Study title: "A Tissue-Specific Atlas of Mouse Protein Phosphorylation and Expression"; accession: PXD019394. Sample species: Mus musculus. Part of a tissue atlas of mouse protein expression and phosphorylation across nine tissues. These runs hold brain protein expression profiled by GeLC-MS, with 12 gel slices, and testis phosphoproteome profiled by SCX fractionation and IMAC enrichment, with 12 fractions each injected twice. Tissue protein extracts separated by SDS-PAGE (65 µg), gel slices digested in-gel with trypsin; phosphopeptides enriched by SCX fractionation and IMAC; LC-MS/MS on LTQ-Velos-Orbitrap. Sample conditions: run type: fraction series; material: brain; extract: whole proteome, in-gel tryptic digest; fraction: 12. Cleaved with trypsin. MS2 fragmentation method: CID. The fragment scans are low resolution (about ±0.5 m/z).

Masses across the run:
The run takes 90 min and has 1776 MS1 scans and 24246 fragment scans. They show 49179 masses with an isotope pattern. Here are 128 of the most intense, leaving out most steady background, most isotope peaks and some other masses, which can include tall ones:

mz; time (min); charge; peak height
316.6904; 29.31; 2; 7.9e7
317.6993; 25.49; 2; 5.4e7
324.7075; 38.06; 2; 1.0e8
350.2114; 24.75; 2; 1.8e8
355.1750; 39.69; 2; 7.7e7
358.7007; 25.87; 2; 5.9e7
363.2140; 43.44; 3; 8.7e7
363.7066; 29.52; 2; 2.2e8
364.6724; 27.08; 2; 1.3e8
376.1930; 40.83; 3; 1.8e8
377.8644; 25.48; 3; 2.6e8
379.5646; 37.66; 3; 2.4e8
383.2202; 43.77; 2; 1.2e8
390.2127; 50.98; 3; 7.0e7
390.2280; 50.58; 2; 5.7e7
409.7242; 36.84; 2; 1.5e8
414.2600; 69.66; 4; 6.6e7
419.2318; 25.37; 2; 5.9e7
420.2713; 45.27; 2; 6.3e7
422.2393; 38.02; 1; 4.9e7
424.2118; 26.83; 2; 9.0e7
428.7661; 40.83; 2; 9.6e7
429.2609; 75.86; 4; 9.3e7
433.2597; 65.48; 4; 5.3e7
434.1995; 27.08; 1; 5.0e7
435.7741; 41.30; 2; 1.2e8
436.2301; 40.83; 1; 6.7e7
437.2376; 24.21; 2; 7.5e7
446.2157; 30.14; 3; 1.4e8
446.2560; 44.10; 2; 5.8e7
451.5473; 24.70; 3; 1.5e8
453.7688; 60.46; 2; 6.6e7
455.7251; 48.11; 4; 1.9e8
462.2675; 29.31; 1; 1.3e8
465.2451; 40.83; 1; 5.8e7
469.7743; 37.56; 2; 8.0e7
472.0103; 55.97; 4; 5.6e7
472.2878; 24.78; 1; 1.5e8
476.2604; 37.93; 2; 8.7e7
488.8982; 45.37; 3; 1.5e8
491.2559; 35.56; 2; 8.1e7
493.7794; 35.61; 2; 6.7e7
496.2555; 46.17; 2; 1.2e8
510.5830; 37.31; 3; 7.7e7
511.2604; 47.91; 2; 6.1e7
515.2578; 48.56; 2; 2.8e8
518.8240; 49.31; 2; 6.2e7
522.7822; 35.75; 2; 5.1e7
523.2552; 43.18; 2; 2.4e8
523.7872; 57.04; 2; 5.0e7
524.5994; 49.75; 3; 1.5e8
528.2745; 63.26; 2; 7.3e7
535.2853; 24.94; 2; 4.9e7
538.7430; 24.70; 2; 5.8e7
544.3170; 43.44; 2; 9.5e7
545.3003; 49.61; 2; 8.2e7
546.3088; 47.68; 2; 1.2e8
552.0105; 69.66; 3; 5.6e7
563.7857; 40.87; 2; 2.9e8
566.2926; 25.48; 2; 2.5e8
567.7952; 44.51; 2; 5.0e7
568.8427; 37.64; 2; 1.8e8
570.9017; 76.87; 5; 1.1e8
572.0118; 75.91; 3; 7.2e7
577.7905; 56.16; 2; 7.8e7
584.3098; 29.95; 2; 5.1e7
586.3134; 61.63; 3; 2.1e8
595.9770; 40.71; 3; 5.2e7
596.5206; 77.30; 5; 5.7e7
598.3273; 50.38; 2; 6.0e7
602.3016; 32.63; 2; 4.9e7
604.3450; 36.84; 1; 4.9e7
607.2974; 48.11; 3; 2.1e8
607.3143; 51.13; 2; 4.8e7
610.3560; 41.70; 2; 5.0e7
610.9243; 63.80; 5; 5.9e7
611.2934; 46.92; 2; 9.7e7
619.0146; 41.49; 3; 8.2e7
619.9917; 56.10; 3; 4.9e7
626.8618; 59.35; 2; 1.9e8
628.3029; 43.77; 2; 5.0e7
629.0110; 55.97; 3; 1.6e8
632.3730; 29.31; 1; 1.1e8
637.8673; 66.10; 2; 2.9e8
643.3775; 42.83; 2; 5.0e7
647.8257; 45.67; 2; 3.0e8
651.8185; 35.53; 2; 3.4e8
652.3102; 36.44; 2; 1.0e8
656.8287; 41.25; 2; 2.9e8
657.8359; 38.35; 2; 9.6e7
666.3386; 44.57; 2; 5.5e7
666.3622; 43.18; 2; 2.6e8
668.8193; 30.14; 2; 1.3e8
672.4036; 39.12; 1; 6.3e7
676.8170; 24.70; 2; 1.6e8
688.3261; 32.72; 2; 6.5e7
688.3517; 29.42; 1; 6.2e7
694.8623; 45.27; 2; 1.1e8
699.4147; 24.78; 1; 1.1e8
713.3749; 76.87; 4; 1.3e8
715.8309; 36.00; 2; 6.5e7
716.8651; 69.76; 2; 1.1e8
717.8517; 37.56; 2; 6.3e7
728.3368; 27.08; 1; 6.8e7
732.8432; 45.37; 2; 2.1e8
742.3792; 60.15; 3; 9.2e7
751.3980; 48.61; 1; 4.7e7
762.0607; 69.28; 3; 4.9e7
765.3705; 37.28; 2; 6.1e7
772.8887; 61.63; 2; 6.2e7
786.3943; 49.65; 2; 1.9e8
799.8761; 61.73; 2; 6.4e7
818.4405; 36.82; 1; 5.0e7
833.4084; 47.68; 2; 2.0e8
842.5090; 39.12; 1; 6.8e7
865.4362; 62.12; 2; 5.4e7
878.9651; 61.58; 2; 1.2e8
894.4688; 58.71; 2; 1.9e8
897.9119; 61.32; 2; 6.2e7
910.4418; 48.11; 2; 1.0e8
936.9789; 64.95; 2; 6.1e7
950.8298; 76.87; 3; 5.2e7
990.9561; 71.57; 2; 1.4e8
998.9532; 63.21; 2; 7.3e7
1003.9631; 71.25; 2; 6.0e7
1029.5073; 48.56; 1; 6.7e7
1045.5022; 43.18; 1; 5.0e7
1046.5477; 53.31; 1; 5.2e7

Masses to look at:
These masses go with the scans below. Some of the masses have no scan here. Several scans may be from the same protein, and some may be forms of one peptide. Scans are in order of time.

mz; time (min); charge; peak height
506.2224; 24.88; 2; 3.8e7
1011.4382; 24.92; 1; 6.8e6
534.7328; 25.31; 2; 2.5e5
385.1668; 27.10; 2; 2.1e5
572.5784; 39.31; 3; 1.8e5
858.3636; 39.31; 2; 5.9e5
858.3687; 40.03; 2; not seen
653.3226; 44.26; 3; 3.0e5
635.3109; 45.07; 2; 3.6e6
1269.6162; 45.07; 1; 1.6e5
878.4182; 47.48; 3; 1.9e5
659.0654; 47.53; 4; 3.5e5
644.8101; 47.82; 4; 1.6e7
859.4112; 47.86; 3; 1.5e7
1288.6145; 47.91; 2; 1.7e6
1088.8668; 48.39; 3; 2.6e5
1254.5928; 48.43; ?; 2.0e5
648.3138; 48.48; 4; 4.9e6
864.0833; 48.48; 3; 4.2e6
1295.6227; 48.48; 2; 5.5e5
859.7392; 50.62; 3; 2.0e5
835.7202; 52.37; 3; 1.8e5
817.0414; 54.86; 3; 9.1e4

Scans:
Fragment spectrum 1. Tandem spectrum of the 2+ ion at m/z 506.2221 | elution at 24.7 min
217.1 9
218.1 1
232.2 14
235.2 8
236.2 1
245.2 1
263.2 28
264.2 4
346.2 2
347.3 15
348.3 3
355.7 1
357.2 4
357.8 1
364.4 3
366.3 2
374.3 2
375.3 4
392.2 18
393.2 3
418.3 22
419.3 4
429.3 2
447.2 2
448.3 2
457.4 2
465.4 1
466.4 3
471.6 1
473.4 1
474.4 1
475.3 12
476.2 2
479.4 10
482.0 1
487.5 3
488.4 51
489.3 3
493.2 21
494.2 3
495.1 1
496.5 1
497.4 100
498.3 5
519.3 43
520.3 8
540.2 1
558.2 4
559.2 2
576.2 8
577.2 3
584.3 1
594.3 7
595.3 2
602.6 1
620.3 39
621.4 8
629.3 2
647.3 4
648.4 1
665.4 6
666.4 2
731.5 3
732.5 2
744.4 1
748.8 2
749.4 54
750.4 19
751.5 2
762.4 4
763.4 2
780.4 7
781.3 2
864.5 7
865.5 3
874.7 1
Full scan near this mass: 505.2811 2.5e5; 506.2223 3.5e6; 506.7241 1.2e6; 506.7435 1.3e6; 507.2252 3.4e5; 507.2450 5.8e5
Matched peaks: y2 +GR at 232.2 | y3 +D at 347.3 | y4 +A at 418.3 | y5 +T at 519.3 | y6 +T at 620.3 | y7 +E at 749.4 | y8 +D at 864.5 | b2 +FD at 263.2 | b3 +E at 392.2 | b4 +T at 493.2 | b5 +T at 594.3 | b6 +A at 665.4 | b7 +D at 780.4 | b4-H2O at 475.3 | b5-H2O at 576.2 | b6-H2O at 647.3 | b7-H2O at 762.4 | a2 at 235.2 | prec-H2O²⁺ at 497.4 | b3 M+1 at 393.2 | y4 M+1 at 419.3 | b4-H2O M+1 at 476.2 | b4 M+1 at 494.2 | y5 M+1 at 520.3 | b5-H2O M+1 at 577.2 | b5 M+1 at 595.3 | y6 M+1 at 621.4 | b6-H2O M+1 at 648.4 | b6 M+1 at 666.4 | y7 M+1 at 750.4 | b7-H2O M+1 at 763.4 | b7 M+1 at 781.3 | y8 M+1 at 865.5
Matches:
1. FDETTADGR, probability 99%

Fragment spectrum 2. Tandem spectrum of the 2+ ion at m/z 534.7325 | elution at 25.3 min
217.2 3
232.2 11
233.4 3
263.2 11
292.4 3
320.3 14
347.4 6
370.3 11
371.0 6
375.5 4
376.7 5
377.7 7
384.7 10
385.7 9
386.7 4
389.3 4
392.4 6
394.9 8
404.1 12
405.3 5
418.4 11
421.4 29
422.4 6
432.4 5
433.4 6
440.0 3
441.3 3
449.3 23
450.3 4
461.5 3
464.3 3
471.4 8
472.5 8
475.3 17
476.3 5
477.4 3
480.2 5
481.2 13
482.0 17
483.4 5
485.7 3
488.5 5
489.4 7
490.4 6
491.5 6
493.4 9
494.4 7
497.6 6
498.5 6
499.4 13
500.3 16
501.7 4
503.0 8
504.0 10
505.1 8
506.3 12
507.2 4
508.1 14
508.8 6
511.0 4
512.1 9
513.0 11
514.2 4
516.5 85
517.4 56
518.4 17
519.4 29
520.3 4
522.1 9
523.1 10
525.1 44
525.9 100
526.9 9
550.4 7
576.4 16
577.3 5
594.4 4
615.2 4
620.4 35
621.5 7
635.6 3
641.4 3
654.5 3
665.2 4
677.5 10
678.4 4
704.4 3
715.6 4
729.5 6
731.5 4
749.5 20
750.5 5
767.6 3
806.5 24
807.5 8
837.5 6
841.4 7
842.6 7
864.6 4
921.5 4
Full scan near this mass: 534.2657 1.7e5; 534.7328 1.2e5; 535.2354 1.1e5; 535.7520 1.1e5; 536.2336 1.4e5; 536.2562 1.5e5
Matched peaks: y2 +GR at 232.2 | y3 +D at 347.4 | y4 +A at 418.4 | y5 +T at 519.4 | y6 +T at 620.4 | y7 +E at 749.5 | y8 +D[Carbamidomethyl] at 921.5 | b2 +FD[Carbamidomethyl] at 320.3 | b3 +E at 449.3 | b4 +T at 550.4 | b7 +TAD at 837.5 | y7-H2O at 731.5 | b6-H2O at 704.4 | a3 at 421.4 | prec-H2O²⁺ at 525.9 | b3 M+1 at 450.3 | y5 M+1 at 520.3 | y6 M+1 at 621.5 | y7 M+1 at 750.5
Matches:
1. FD[Carbamidomethyl]ETTADGR, probability 35%
2. FDETTAD[Carbamidomethyl]GR, probability 25%
3. FDE[Carbamidomethyl]TTADGR, probability 5%
4. [Carbamidomethyl]-FDETTADGR, probability 5%
5. other, probability 30%
These differ only in where the modification sits.

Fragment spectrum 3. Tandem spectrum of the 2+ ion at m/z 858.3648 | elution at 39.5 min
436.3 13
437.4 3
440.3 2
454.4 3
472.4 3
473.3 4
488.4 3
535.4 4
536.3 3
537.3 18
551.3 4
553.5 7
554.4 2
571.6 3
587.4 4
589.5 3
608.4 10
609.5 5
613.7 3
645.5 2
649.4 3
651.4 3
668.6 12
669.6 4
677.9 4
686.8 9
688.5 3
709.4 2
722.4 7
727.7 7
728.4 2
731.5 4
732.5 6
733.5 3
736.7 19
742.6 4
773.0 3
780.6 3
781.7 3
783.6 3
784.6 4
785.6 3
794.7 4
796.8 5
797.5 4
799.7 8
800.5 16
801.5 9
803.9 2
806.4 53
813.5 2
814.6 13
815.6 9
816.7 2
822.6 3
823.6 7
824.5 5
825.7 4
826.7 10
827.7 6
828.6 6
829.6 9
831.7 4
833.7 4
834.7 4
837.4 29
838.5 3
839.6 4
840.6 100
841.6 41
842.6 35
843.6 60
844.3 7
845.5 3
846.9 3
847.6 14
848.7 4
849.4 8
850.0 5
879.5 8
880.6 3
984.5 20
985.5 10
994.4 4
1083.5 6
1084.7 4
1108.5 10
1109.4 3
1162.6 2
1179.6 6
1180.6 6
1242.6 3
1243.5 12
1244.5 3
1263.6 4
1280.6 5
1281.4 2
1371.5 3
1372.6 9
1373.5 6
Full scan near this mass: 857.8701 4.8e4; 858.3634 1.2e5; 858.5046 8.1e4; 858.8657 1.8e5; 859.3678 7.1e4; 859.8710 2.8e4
Matched peaks: y3 +C[Carbamidomethyl]TR at 436.3 | y4 +T at 537.3 | y5 +A at 608.4 | y6 +N at 722.4 | y7 +N[Deamidated] at 837.4 | y8 +M[Oxidation] at 984.5 | y9 +V at 1083.5 | y10 +C[Carbamidomethyl] at 1243.5 | y11 +E at 1372.6 | y11²⁺ at 686.8 | y12²⁺ +V at 736.7 | b4 at 473.3 | b6 +C[Carbamidomethyl]V at 732.5 | b7 +M[Oxidation] at 879.5 | b8 +N[Deamidated] at 994.4 | b9 +N at 1108.5 | b10 +A at 1179.6 | b11 +T at 1280.6 | b11-NH3 at 1263.6 | y3 M+1 at 437.4 | y5 M+1 at 609.5 | b6 M+1 at 733.5 | y7 M+1 at 838.5 | b7 M+1 at 880.6 | y8 M+1 at 985.5 | y9 M+1 at 1084.7 | b9 M+1 at 1109.4 | y10 M+1 at 1244.5 | b11 M+1 at 1281.4 | y11 M+1 at 1373.5
Matches:
1. MIVEC[Carbamidomethyl]VM[Oxidation]N[Deamidated]NATC[Carbamidomethyl]TR, probability 95%

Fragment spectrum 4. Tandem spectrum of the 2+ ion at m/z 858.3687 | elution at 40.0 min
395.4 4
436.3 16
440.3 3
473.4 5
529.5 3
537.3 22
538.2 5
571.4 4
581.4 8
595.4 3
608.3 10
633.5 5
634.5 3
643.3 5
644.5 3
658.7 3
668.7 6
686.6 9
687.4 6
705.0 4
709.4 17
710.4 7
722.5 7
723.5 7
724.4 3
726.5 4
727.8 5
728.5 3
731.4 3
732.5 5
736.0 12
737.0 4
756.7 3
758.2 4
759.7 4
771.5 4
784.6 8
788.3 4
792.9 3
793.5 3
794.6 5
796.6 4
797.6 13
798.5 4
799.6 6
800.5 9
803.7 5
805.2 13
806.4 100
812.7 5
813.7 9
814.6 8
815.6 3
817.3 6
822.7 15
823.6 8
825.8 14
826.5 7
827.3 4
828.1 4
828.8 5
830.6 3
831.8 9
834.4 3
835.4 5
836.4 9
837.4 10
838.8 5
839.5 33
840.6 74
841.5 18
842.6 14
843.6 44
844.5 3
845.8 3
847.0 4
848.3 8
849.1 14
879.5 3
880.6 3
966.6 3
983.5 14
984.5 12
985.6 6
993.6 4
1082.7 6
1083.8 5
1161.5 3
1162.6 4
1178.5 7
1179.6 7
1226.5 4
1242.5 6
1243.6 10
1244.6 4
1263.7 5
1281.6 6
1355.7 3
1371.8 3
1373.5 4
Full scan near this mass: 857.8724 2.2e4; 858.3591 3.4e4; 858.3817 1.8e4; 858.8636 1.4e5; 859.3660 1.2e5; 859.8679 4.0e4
Matched peaks: y3 +C[Carbamidomethyl]TR at 436.3 | y4 +T at 537.3 | y5 +A at 608.3 | y6 +N at 722.5 | y7 +N[Deamidated] at 837.4 | y8 +M[Oxidation] at 984.5 | y10 +C[Carbamidomethyl]V at 1243.6 | b4 at 473.4 | b5 +C[Carbamidomethyl] at 633.5 | b6 +V at 732.5 | b7 +M[Oxidation] at 879.5 | y10-NH3 at 1226.5 | b10-H2O at 1161.5 | b10-NH3 at 1162.6 | y4 M+1 at 538.2 | y8 M+1 at 985.6 | y10 M+1 at 1244.6
Matches:
1. MIVEC[Carbamidomethyl]VM[Oxidation]N[Deamidated]NATC[Carbamidomethyl]TR, probability 40%
2. MIVEC[Carbamidomethyl]VM[Oxidation]NN[Deamidated]ATC[Carbamidomethyl]TR, probability 35%
3. MIVEC[Carbamidomethyl]VM[Oxidation]NNATC[Carbamidomethyl]TR as its M+1 isotope, probability 20%

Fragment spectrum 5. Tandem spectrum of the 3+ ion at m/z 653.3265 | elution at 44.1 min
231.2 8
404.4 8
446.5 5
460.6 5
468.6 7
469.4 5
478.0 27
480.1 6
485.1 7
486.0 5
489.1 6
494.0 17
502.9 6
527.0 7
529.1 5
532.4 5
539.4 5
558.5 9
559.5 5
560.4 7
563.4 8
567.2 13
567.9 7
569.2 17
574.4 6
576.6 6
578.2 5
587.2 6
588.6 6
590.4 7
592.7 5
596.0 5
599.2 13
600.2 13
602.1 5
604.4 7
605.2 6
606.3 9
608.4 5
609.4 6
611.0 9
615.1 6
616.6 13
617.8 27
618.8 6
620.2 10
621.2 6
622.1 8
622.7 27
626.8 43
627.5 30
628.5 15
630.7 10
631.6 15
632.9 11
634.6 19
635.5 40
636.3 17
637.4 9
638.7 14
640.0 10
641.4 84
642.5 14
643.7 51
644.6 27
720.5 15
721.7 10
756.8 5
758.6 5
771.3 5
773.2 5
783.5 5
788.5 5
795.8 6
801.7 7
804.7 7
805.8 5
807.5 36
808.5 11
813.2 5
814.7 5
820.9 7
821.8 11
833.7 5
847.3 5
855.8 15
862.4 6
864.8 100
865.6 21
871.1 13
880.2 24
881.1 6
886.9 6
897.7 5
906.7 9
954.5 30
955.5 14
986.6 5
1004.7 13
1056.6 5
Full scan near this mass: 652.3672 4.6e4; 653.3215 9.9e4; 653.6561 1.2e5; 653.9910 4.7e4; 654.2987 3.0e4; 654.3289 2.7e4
Matched peaks: y4 at 446.5 | y5 +N at 560.4 | y6 +C[Carbamidomethyl] at 720.5 | y7 +S at 807.5 | y8 +F at 954.5 | y8²⁺ at 478.0 | y15²⁺ at 864.8 | b2 +TE at 231.2 | b9 at 1004.7 | b16²⁺ at 906.7 | b9-H2O²⁺ at 494.0 | b11-H2O²⁺ at 611.0 | y7 M+1 at 808.5 | y8 M+1 at 955.5
Matches:
1. TESTVK[Carbamidomethyl]TTVFSC[Carbamidomethyl]NLGEK, probability 65%
2. other, probability 35%

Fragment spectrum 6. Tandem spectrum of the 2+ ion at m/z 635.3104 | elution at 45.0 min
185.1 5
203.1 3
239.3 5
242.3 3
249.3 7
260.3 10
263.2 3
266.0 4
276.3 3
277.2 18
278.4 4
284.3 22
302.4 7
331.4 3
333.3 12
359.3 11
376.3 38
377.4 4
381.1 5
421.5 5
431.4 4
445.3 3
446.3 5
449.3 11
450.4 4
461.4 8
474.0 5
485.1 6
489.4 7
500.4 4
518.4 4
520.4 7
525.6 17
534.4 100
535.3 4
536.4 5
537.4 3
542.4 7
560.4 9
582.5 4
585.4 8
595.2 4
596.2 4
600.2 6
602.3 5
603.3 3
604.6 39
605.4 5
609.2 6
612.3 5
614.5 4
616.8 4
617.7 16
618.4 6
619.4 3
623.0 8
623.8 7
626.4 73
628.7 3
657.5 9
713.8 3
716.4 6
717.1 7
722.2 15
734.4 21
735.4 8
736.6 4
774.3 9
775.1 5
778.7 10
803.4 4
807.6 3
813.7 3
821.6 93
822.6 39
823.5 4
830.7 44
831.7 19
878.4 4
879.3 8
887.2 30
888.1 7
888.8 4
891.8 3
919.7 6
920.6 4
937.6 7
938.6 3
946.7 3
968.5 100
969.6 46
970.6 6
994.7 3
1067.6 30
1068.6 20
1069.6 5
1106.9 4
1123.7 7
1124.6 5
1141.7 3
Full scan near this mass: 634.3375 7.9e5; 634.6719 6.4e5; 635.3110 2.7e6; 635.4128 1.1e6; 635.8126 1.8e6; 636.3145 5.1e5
Matched peaks: y2 +EK at 276.3 | y3 +G at 333.3 | y4 +L at 446.3 | y5 +N at 560.4 | y6 +C[Propionamide] at 734.4 | y7 +S at 821.6 | y8 +F at 968.5 | y9 +V at 1067.6 | y9²⁺ at 534.4 | b2 +TT at 203.1 | b3 +V at 302.4 | b4 +F at 449.3 | b5 +S at 536.4 | b8 +C[Propionamide]NL at 937.6 | b9 +G at 994.7 | b10 +E at 1123.7 | y5-H2O at 542.4 | y7-H2O at 803.4 | y9-H2O²⁺ at 525.6 | b2-H2O at 185.1 | b3-H2O at 284.3 | b5-H2O at 518.4 | prec-H2O²⁺ at 626.4 | b4 M+1 at 450.4 | y6 M+1 at 735.4 | y7 M+1 at 822.6 | b8 M+1 at 938.6 | y8 M+1 at 969.6 | y9 M+1 at 1068.6 | b10 M+1 at 1124.6
Matches:
1. TTVFSC[Propionamide]NLGEK, probability 90%

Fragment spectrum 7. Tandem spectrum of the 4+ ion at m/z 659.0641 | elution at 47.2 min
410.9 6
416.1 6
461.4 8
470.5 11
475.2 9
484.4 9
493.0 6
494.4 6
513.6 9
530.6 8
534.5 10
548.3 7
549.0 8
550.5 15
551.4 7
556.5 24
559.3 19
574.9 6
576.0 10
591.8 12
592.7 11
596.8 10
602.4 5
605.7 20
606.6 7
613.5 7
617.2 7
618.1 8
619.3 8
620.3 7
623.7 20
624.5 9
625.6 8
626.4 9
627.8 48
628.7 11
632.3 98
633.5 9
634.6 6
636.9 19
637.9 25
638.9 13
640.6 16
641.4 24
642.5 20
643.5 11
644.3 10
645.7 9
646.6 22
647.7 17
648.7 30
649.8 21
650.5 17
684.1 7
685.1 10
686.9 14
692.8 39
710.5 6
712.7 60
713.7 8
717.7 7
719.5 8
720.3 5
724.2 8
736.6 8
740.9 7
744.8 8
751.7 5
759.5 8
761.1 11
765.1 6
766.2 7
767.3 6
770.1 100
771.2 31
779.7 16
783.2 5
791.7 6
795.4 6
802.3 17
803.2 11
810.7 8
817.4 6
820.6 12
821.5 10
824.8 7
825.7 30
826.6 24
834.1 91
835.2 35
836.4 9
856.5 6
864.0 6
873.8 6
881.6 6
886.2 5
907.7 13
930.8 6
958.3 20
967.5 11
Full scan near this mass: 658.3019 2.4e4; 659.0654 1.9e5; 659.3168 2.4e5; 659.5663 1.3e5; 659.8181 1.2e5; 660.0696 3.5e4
Matched peaks: y12²⁺ at 712.7 | y13²⁺ +D at 770.1 | y14²⁺ +Q at 834.1 | y15²⁺ +F at 907.7 | y16²⁺ +T at 958.3 | b5 at 559.3 | b8 +C[Carbamidomethyl]TF at 967.5 | b8²⁺ at 484.4 | b7-H2O or y20³⁺ at 802.3
Matches:
1. KTETVC[Carbamidomethyl]TFQDGALVQH[Carbamidomethyl]QQWDGK, probability 55%
2. KTETVC[Carbamidomethyl]TFQDGALVQHQQWD[Carbamidomethyl]GK, probability 10%
3. other, probability 35%
These differ only in where the modification sits.

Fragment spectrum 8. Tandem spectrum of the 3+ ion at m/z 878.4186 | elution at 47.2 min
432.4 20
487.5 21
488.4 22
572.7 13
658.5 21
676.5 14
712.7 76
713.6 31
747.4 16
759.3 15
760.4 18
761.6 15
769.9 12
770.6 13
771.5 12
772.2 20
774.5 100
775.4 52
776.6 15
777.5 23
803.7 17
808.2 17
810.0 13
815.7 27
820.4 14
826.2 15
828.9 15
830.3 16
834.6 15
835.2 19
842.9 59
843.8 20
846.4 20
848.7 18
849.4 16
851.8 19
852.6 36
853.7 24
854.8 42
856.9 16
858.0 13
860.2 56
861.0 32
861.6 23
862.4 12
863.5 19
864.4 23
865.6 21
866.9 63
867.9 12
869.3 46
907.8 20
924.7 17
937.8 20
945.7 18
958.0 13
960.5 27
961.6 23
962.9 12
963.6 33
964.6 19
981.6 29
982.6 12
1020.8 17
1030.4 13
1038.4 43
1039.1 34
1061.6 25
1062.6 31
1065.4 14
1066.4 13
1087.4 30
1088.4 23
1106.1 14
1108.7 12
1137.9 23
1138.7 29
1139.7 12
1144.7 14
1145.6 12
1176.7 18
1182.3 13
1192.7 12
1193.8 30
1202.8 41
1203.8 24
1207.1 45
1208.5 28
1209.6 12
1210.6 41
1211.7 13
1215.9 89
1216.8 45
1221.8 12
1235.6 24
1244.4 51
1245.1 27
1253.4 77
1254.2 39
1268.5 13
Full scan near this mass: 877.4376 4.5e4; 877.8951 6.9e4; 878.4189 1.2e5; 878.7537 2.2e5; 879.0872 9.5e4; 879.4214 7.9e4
Matched peaks: y12²⁺ at 712.7 | y13²⁺ +D at 769.9 | y16²⁺ +TFQ at 958.0 | y17²⁺ +C[Carbamidomethyl] at 1038.4 | y18²⁺ +V at 1087.4 | y20²⁺ +ET at 1202.8 | y21²⁺ +T at 1253.4 | b7 at 820.4 | b10 +FQD at 1210.6 | b20²⁺ at 1215.9 | b21²⁺ +G at 1244.4 | b10 M+1 at 1211.7
Matches:
1. KTETVC[Carbamidomethyl]TFQDGALVQH[Carbamidomethyl]QQWDGK, probability 60%
2. KTETVC[Carbamidomethyl]TFQDGALVQHQQWD[Carbamidomethyl]GK, probability 10%
3. other, probability 30%
These differ only in where the modification sits.

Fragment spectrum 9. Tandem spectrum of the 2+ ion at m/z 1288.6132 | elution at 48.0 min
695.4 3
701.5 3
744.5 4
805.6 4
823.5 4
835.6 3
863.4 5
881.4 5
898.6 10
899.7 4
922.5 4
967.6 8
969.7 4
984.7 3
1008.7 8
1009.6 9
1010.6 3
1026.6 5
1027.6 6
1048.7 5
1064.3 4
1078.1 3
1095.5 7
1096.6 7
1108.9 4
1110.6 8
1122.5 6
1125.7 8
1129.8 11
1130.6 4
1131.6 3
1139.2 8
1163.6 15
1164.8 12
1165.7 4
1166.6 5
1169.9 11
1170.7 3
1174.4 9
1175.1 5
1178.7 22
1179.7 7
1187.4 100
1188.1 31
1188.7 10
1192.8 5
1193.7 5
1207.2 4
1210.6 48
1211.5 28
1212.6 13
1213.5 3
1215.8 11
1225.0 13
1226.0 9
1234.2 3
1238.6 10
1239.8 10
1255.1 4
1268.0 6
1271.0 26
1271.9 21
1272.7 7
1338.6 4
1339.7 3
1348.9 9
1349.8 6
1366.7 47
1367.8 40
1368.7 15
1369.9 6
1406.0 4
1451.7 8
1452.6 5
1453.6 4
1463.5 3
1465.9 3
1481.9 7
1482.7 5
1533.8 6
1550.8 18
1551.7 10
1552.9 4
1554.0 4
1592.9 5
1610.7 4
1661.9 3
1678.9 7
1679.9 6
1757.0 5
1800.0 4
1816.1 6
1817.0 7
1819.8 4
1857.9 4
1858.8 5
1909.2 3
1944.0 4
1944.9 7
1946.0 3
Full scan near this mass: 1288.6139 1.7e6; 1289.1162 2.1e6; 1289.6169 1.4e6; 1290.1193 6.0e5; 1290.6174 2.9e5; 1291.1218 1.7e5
Matched peaks: y7 at 898.6 | y8 +Q at 1026.6 | y9 +V at 1125.7 | y10 +L at 1238.6 | y12 +GA at 1366.7 | y13 +D at 1481.9 | y15 +FQ at 1757.0 | y16 +T at 1857.9 | y20²⁺ at 1174.4 | y21²⁺ +T at 1225.0 | b8 at 967.6 | b9 +Q at 1095.5 | b10 +D at 1210.6 | b12 +GA at 1338.6 | b13 +L at 1451.7 | b14 +V at 1550.8 | b15 +Q at 1678.9 | b17 +HQ at 1944.0 | b19²⁺ +QW at 1129.8 | b20²⁺ +D at 1187.4 | y7-NH3 at 881.4 | y14-NH3 at 1592.9 | b6-H2O at 701.5 | b14-NH3 at 1533.8 | b15-NH3 at 1661.9 | y17²⁺ or y8-NH3 at 1009.6 | b21²⁺ or y21-H2O²⁺ at 1215.8 | y7 M+1 at 899.7 | b10 M+1 at 1211.5 | b12 M+1 at 1339.7 | y12 M+1 at 1367.8 | b13 M+1 at 1452.6 | y13 M+1 at 1482.7 | b14 M+1 at 1551.7 | b15 M+1 at 1679.9 | y16 M+1 at 1858.8
Matches:
1. KTETVC[Carbamidomethyl]TFQDGALVQHQQWDGK, probability 99%

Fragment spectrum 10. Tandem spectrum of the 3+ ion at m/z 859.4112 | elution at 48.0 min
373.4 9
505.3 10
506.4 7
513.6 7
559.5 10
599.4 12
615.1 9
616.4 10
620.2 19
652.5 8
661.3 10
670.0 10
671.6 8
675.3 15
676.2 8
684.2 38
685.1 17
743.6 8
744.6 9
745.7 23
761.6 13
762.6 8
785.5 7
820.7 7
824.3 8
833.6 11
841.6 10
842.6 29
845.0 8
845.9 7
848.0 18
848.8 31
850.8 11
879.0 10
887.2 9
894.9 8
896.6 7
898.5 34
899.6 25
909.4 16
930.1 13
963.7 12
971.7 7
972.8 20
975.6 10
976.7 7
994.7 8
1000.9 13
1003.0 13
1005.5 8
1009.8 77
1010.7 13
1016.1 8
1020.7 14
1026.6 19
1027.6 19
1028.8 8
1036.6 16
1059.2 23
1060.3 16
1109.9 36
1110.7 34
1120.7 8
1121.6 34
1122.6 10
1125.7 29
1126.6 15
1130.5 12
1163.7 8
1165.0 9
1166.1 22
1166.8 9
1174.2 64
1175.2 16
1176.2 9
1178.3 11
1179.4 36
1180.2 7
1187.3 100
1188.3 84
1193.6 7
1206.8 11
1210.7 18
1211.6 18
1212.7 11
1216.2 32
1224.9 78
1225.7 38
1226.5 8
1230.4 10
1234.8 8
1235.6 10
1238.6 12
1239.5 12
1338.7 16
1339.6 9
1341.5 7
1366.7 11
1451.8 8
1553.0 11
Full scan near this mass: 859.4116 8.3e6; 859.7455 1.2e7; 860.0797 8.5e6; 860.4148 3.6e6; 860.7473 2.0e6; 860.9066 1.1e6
The same neutral mass as scan 9, in a different charge state and at about the same time. Recurring here: that scan's b20²⁺, y7, y8, y9, y10, y12, y20²⁺ and y21²⁺.
Matched peaks: y4 at 505.3 | y6 +QQ at 761.6 | y7 +H at 898.5 | y8 +Q at 1026.6 | y9 +V at 1125.7 | y10 +L at 1238.6 | y12 +GA at 1366.7 | y12²⁺ at 684.2 | y15²⁺ +FQD at 879.0 | y17²⁺ +C[Carbamidomethyl]T at 1009.8 | y18²⁺ +V at 1059.2 | y19²⁺ +T at 1109.9 | y20²⁺ +E at 1174.2 | y21²⁺ +T at 1224.9 | b5 at 559.5 | b7 +C[Carbamidomethyl]T at 820.7 | b10 +FQD at 1210.7 | b12 +GA at 1338.7 | b12²⁺ at 670.0 | b13 +L at 1451.8 | b17²⁺ at 972.8 | b18²⁺ +Q at 1036.6 | b20²⁺ +WD at 1187.3 | y6-H2O at 743.6 | b10-NH3 at 1193.6 | b20-H2O²⁺ at 1178.3 | b21-H2O²⁺ at 1206.8 | y10²⁺ or y16³⁺ at 620.2 | y6 M+1 at 762.6 | y7 M+1 at 899.6 | y9 M+1 at 1126.6 | b12 M+1 at 1339.6
Matches:
1. KTETVC[Carbamidomethyl]TFQDGALVQHQQWDGK, probability 99%

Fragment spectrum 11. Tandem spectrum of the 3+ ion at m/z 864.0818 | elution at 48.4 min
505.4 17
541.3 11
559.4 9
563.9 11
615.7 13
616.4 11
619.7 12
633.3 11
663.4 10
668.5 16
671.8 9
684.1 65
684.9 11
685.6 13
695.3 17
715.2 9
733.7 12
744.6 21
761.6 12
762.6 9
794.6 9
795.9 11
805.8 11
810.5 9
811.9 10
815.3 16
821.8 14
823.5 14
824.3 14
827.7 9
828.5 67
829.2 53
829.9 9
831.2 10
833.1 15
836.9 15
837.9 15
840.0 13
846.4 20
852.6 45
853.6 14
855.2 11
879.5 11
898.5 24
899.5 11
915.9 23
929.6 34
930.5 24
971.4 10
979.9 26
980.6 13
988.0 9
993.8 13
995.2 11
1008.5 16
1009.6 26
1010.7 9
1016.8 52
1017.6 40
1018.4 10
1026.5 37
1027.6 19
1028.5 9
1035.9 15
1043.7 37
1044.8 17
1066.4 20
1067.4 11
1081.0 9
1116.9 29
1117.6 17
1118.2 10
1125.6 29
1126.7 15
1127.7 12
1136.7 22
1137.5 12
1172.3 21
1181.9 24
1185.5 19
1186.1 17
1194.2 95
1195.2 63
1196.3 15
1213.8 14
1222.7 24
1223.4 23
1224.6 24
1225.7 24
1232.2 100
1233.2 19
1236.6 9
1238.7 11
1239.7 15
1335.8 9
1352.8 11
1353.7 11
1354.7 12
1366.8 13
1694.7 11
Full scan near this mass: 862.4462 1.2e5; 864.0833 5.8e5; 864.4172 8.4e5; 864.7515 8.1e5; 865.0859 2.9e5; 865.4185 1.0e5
Against scan 9, the neutral mass is about 14.01 Da heavier. Recurring here: scan 9's y7, y8, y9, y10 and y12. Moved by the same mass, divided by the ion's charge: that scan's b10 to 1224.6, b19²⁺ to 1136.7, b20²⁺ to 1194.2.
Matched peaks: y4 at 505.4 | y5 +Q at 633.3 | y6 +Q at 761.6 | y7 +H at 898.5 | y8 +Q at 1026.5 | y9 +V at 1125.6 | y10 +L at 1238.7 | y12 +GA at 1366.8 | y12²⁺ at 684.1 | y16²⁺ at 929.6 | y17²⁺ +C[Propionamide] at 1016.8 | y18²⁺ +V at 1066.4 | y19²⁺ +T at 1116.9 | b5 at 559.4 | b10 at 1224.6 | b17²⁺ at 979.9 | b18²⁺ +Q at 1043.7 | b19²⁺ +W at 1136.7 | b20²⁺ +D at 1194.2 | b5-H2O at 541.3 | b21²⁺ or y21-H2O²⁺ at 1222.7 | y7 M+1 at 899.5 | y8 M+1 at 1027.6 | y9 M+1 at 1126.7
Matches:
1. KTETVC[Propionamide]TFQDGALVQHQQWDGK, probability 90%

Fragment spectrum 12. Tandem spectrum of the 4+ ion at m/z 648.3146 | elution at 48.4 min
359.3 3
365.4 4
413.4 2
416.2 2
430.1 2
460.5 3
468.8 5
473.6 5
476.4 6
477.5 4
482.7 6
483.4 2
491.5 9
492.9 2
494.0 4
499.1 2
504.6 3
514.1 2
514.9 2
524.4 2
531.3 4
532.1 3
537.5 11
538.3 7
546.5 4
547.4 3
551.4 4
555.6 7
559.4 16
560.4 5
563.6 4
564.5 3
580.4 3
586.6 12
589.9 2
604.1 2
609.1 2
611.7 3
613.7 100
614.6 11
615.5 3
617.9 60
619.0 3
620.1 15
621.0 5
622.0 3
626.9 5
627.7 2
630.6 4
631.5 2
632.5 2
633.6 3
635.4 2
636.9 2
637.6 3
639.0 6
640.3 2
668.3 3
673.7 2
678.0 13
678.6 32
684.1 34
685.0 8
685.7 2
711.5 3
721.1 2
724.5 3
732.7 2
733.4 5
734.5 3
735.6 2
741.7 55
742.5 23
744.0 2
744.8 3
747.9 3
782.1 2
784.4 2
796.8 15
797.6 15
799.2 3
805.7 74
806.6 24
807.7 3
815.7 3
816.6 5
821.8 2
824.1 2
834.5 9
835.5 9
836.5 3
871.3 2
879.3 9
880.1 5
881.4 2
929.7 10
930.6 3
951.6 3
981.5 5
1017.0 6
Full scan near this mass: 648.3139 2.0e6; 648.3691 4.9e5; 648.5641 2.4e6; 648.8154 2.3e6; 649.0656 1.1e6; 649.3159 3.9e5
Same neutral mass as scan 11, at another charge and at about the same time. The peaks in common include that scan's b5, y12²⁺ and y16²⁺.
Matched peaks: y12²⁺ at 684.1 | y13²⁺ +D at 741.7 | y14²⁺ +Q at 805.7 | y14³⁺ at 537.5 | y15²⁺ +F at 879.3 | y15³⁺ at 586.6 | y16²⁺ +T at 929.7 | y17³⁺ +C[Propionamide] at 678.0 | b5 at 559.4 | b7 +C[Propionamide]T at 834.5 | b8 +F at 981.5 | b8²⁺ at 491.5 | y10²⁺ or y16³⁺ at 620.1 | b5 M+1 at 560.4
Matches:
1. KTETVC[Propionamide]TFQDGALVQHQQWDGK, probability 80%
2. other, probability 20%

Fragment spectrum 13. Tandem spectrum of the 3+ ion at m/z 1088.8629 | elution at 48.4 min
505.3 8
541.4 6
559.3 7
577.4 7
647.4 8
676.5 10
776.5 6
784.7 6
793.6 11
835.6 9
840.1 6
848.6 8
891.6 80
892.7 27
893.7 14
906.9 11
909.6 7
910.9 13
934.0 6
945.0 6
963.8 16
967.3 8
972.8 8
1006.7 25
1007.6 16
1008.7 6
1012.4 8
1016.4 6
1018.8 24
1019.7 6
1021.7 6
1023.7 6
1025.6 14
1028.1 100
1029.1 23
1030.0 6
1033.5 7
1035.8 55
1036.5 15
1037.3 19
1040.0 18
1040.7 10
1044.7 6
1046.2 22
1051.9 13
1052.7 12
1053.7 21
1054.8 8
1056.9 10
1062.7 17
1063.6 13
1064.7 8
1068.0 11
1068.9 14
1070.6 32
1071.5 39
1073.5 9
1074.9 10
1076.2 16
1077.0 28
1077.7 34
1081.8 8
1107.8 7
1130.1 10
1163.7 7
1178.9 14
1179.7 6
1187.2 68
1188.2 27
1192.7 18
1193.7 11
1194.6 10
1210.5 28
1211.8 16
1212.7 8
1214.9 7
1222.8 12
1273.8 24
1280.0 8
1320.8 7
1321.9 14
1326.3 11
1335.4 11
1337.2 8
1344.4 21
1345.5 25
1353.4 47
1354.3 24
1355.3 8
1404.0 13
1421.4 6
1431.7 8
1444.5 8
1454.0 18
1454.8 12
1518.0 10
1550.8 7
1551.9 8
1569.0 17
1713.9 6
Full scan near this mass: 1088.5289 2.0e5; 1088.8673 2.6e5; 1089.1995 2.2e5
Matched peaks: y5 at 577.4 | y8 +GKE at 891.6 | y9 +D at 1006.7 | y10 +W at 1192.7 | y13²⁺ +HQQ at 793.6 | y18²⁺ at 1028.1 | y22²⁺ at 1273.8 | y23²⁺ +C[Carbamidomethyl] at 1353.4 | y25²⁺ +TV at 1454.0 | y27²⁺ +TE at 1569.0 | b10 at 1210.5 | b14 at 1550.8 | b18²⁺ at 1037.3 | b19²⁺ +W at 1130.1 | b20²⁺ +D at 1187.2 | y12-NH3 at 1431.7 | b5-H2O at 541.4 | b9-H2O at 1077.7 | y8 M+1 at 892.7 | y9 M+1 at 1007.6 | y10 M+1 at 1193.7 | b14 M+1 at 1551.9
Matches:
1. KTETVC[Carbamidomethyl]TFQDGALVQ[Deamidated]HQQWDGKESTITR, probability 25%
2. KTETVC[Carbamidomethyl]TFQDGALVQHQ[Deamidated]QWDGKESTITR, probability 15%
3. KTETVC[Carbamidomethyl]TFQDGALVQHQQWDGKESTITR as its M+1 isotope, probability 15%
4. KTETVC[Carbamidomethyl]TFQDGALVQHQQ[Deamidated]WDGKESTITR, probability 5%
5. other, probability 40%

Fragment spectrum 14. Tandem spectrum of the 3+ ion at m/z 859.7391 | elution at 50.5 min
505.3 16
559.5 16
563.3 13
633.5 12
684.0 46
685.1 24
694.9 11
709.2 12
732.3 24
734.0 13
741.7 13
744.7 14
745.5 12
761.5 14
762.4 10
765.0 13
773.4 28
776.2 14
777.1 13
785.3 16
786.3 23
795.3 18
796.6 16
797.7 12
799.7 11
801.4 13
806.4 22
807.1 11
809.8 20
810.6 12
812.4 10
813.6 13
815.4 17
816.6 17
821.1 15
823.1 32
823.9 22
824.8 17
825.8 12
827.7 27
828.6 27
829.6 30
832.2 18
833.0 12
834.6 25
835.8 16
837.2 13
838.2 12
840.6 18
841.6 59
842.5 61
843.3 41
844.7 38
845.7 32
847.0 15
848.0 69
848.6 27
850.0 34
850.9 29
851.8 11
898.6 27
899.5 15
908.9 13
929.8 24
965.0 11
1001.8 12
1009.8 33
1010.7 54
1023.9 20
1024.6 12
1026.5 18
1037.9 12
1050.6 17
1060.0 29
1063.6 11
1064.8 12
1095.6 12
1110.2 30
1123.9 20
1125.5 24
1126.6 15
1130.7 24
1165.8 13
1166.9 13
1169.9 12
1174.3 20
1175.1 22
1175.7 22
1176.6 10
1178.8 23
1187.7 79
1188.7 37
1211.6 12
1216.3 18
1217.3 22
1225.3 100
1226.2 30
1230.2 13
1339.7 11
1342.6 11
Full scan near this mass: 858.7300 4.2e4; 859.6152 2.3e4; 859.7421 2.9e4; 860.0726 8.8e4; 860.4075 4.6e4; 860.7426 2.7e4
Against scan 9, this peptide measures about 0.98 Da heavier. Recurring here: scan 9's b20²⁺, y7, y8, y9 and y21²⁺.
Matched peaks: y4 at 505.3 | y5 +Q at 633.5 | y6 +Q at 761.5 | y7 +H at 898.6 | y8 +Q at 1026.5 | y9 +V at 1125.5 | y12²⁺ +GAL at 684.0 | y13²⁺ +D at 741.7 | y16²⁺ +TFQ[Deamidated] at 929.8 | y17²⁺ +C[Carbamidomethyl] at 1009.8 | y19²⁺ +TV at 1110.2 | y21²⁺ +TE at 1225.3 | b10 at 1211.6 | b12 +GA at 1339.7 | b15²⁺ +LVQ at 840.6 | b16²⁺ +H at 908.9 | b20²⁺ at 1187.7 | b21²⁺ or y21-H2O²⁺ at 1216.3 | y7 M+1 at 899.5 | y9 M+1 at 1126.6
Matches:
1. KTETVC[Carbamidomethyl]TFQ[Deamidated]DGALVQHQQWDGK, probability 80%
2. other, probability 20%

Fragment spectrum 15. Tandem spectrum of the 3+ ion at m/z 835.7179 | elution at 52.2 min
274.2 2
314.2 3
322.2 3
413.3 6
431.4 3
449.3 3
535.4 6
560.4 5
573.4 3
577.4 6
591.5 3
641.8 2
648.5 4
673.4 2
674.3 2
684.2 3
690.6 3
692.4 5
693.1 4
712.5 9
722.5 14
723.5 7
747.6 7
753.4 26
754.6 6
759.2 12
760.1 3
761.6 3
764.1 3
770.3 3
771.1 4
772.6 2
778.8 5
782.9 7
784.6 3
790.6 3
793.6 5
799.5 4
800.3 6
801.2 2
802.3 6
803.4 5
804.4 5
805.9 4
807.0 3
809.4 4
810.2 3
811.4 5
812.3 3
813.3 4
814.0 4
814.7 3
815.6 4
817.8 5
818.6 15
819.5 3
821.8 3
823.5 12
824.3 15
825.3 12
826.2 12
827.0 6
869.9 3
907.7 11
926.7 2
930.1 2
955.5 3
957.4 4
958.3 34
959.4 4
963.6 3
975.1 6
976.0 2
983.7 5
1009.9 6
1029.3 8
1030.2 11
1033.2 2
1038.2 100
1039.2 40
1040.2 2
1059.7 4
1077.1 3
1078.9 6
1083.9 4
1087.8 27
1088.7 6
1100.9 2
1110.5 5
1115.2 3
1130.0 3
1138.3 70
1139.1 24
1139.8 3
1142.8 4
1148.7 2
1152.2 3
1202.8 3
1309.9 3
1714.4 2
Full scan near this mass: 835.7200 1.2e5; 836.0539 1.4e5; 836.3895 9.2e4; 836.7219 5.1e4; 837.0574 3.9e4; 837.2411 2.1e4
Relative to scan 10, this peptide measures about 71.08 Da lighter. Shifted by that mass, divided by the ion's charge: that scan's y8 to 955.5 (y7 here), y12²⁺ to 648.5 (y10²⁺ here), y20²⁺ to 1138.3 (y19²⁺ here).
Matched peaks: y6 at 818.6 | y7 +H at 955.5 | y10²⁺ +LVQ at 648.5 | y12²⁺ +GA at 712.5 | y15²⁺ +FQD at 907.7 | y16²⁺ +T at 958.3 | y17²⁺ +C[Carbamidomethyl] at 1038.2 | y18²⁺ +V at 1087.8 | y19²⁺ +T at 1138.3 | y19³⁺ at 759.2 | b3-H2O at 314.2 | b6-H2O at 674.3 | y19-H2O³⁺ or y19-NH3³⁺ at 753.4 | y6 M+1 at 819.5
Matches:
1. TETVC[Carbamidomethyl]TFQDGALVQHQQWD[Carbamidomethyl]GK, probability 65%
2. other, probability 35%

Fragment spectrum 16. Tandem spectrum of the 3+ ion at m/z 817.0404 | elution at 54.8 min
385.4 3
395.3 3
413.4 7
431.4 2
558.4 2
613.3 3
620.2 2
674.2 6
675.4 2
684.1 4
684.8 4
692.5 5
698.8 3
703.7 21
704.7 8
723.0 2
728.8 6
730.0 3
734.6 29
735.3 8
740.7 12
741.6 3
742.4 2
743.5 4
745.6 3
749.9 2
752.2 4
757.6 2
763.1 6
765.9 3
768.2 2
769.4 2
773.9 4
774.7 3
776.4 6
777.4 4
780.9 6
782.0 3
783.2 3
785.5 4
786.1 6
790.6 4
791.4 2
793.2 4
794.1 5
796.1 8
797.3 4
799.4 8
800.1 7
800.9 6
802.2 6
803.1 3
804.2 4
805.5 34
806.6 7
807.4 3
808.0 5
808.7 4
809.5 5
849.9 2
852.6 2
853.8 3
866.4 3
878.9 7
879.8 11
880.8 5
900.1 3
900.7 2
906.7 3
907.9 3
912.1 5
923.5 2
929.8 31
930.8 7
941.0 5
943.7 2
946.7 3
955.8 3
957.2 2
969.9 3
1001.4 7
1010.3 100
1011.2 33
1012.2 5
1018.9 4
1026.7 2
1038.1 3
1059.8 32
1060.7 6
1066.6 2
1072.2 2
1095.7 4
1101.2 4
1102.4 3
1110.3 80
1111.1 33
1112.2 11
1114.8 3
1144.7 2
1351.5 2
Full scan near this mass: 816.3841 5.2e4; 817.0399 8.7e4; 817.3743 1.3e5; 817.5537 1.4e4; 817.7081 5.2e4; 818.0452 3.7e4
Matched peaks: y14²⁺ at 805.5 | y15²⁺ +F at 879.8 | y16²⁺ +T at 929.8 | y17²⁺ +C[Carbamidomethyl] at 1010.3 | y18²⁺ +V at 1059.8 | y19²⁺ +T at 1110.3 | y19³⁺ at 740.7 | y19-H2O³⁺ at 734.6 | b13-H2O²⁺ or b13-NH3²⁺ at 703.7
Matches:
1. TETVC[Carbamidomethyl]TFQ[Deamidated]DGALVQHQQWDGK, probability 45%
2. TETVC[Carbamidomethyl]TFQDGALVQ[Deamidated]HQQWDGK, probability 20%
3. TETVC[Carbamidomethyl]TFQDGALVQHQQ[Deamidated]WDGK, probability 5%
4. TETVC[Carbamidomethyl]TFQDGALVQHQ[Deamidated]QWDGK, probability 5%
5. other, probability 25%
These differ only in where the modification sits.

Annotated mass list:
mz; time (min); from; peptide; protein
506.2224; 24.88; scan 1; FDETTADGR; Fabp5
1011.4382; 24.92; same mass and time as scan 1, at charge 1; FDETTADGR; Fabp5
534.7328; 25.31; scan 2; FD[Carbamidomethyl]ETTADGR (only a guess); Fabp5, if the peptide is right
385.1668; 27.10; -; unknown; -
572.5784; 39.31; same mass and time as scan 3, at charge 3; MIVEC[Carbamidomethyl]VM[Oxidation]N[Deamidated]NATC[Carbamidomethyl]TR; Fabp5
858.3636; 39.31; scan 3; MIVEC[Carbamidomethyl]VM[Oxidation]N[Deamidated]NATC[Carbamidomethyl]TR; Fabp5
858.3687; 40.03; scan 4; MIVEC[Carbamidomethyl]VM[Oxidation]N[Deamidated]NATC[Carbamidomethyl]TR (modification uncertain); Fabp5
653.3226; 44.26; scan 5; TESTVK[Carbamidomethyl]TTVFSC[Carbamidomethyl]NLGEK (uncertain); Fabp5, if the peptide is right
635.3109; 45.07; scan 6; TTVFSC[Propionamide]NLGEK; Fabp5
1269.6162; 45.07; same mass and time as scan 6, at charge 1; TTVFSC[Propionamide]NLGEK; Fabp5
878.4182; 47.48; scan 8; KTETVC[Carbamidomethyl]TFQDGALVQH[Carbamidomethyl]QQWDGK (uncertain); Fabp5, if the peptide is right
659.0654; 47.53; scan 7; KTETVC[Carbamidomethyl]TFQDGALVQH[Carbamidomethyl]QQWDGK (uncertain); Fabp5, if the peptide is right
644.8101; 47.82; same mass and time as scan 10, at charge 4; KTETVC[Carbamidomethyl]TFQDGALVQHQQWDGK; Fabp5
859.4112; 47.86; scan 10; KTETVC[Carbamidomethyl]TFQDGALVQHQQWDGK; Fabp5
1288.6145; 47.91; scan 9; KTETVC[Carbamidomethyl]TFQDGALVQHQQWDGK; Fabp5
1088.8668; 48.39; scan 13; KTETVC[Carbamidomethyl]TFQDGALVQ[Deamidated]HQQWDGKESTITR (only a guess); Fabp5, if the peptide is right
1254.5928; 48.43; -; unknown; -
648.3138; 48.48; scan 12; KTETVC[Propionamide]TFQDGALVQHQQWDGK (uncertain); Fabp5, if the peptide is right
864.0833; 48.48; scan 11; KTETVC[Propionamide]TFQDGALVQHQQWDGK; Fabp5
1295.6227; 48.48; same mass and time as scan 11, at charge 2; KTETVC[Propionamide]TFQDGALVQHQQWDGK; Fabp5
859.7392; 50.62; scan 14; KTETVC[Carbamidomethyl]TFQ[Deamidated]DGALVQHQQWDGK (uncertain); Fabp5, if the peptide is right
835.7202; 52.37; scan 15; TETVC[Carbamidomethyl]TFQDGALVQHQQWD[Carbamidomethyl]GK (uncertain); Fabp5, if the peptide is right
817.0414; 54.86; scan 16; TETVC[Carbamidomethyl]TFQ[Deamidated]DGALVQHQQWDGK (only a guess); Fabp5, if the peptide is right

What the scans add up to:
- Scans 1, 3, 4, 6, 9, 10 and 11: 4 peptides of Fatty acid-binding protein 5 (Fabp5, Q05816). These scans cover residues 62-103 and 116-129 of its 135 residues. Scans 2, 5, 7, 8, 12, 13, 14, 15 and 16 may belong here too.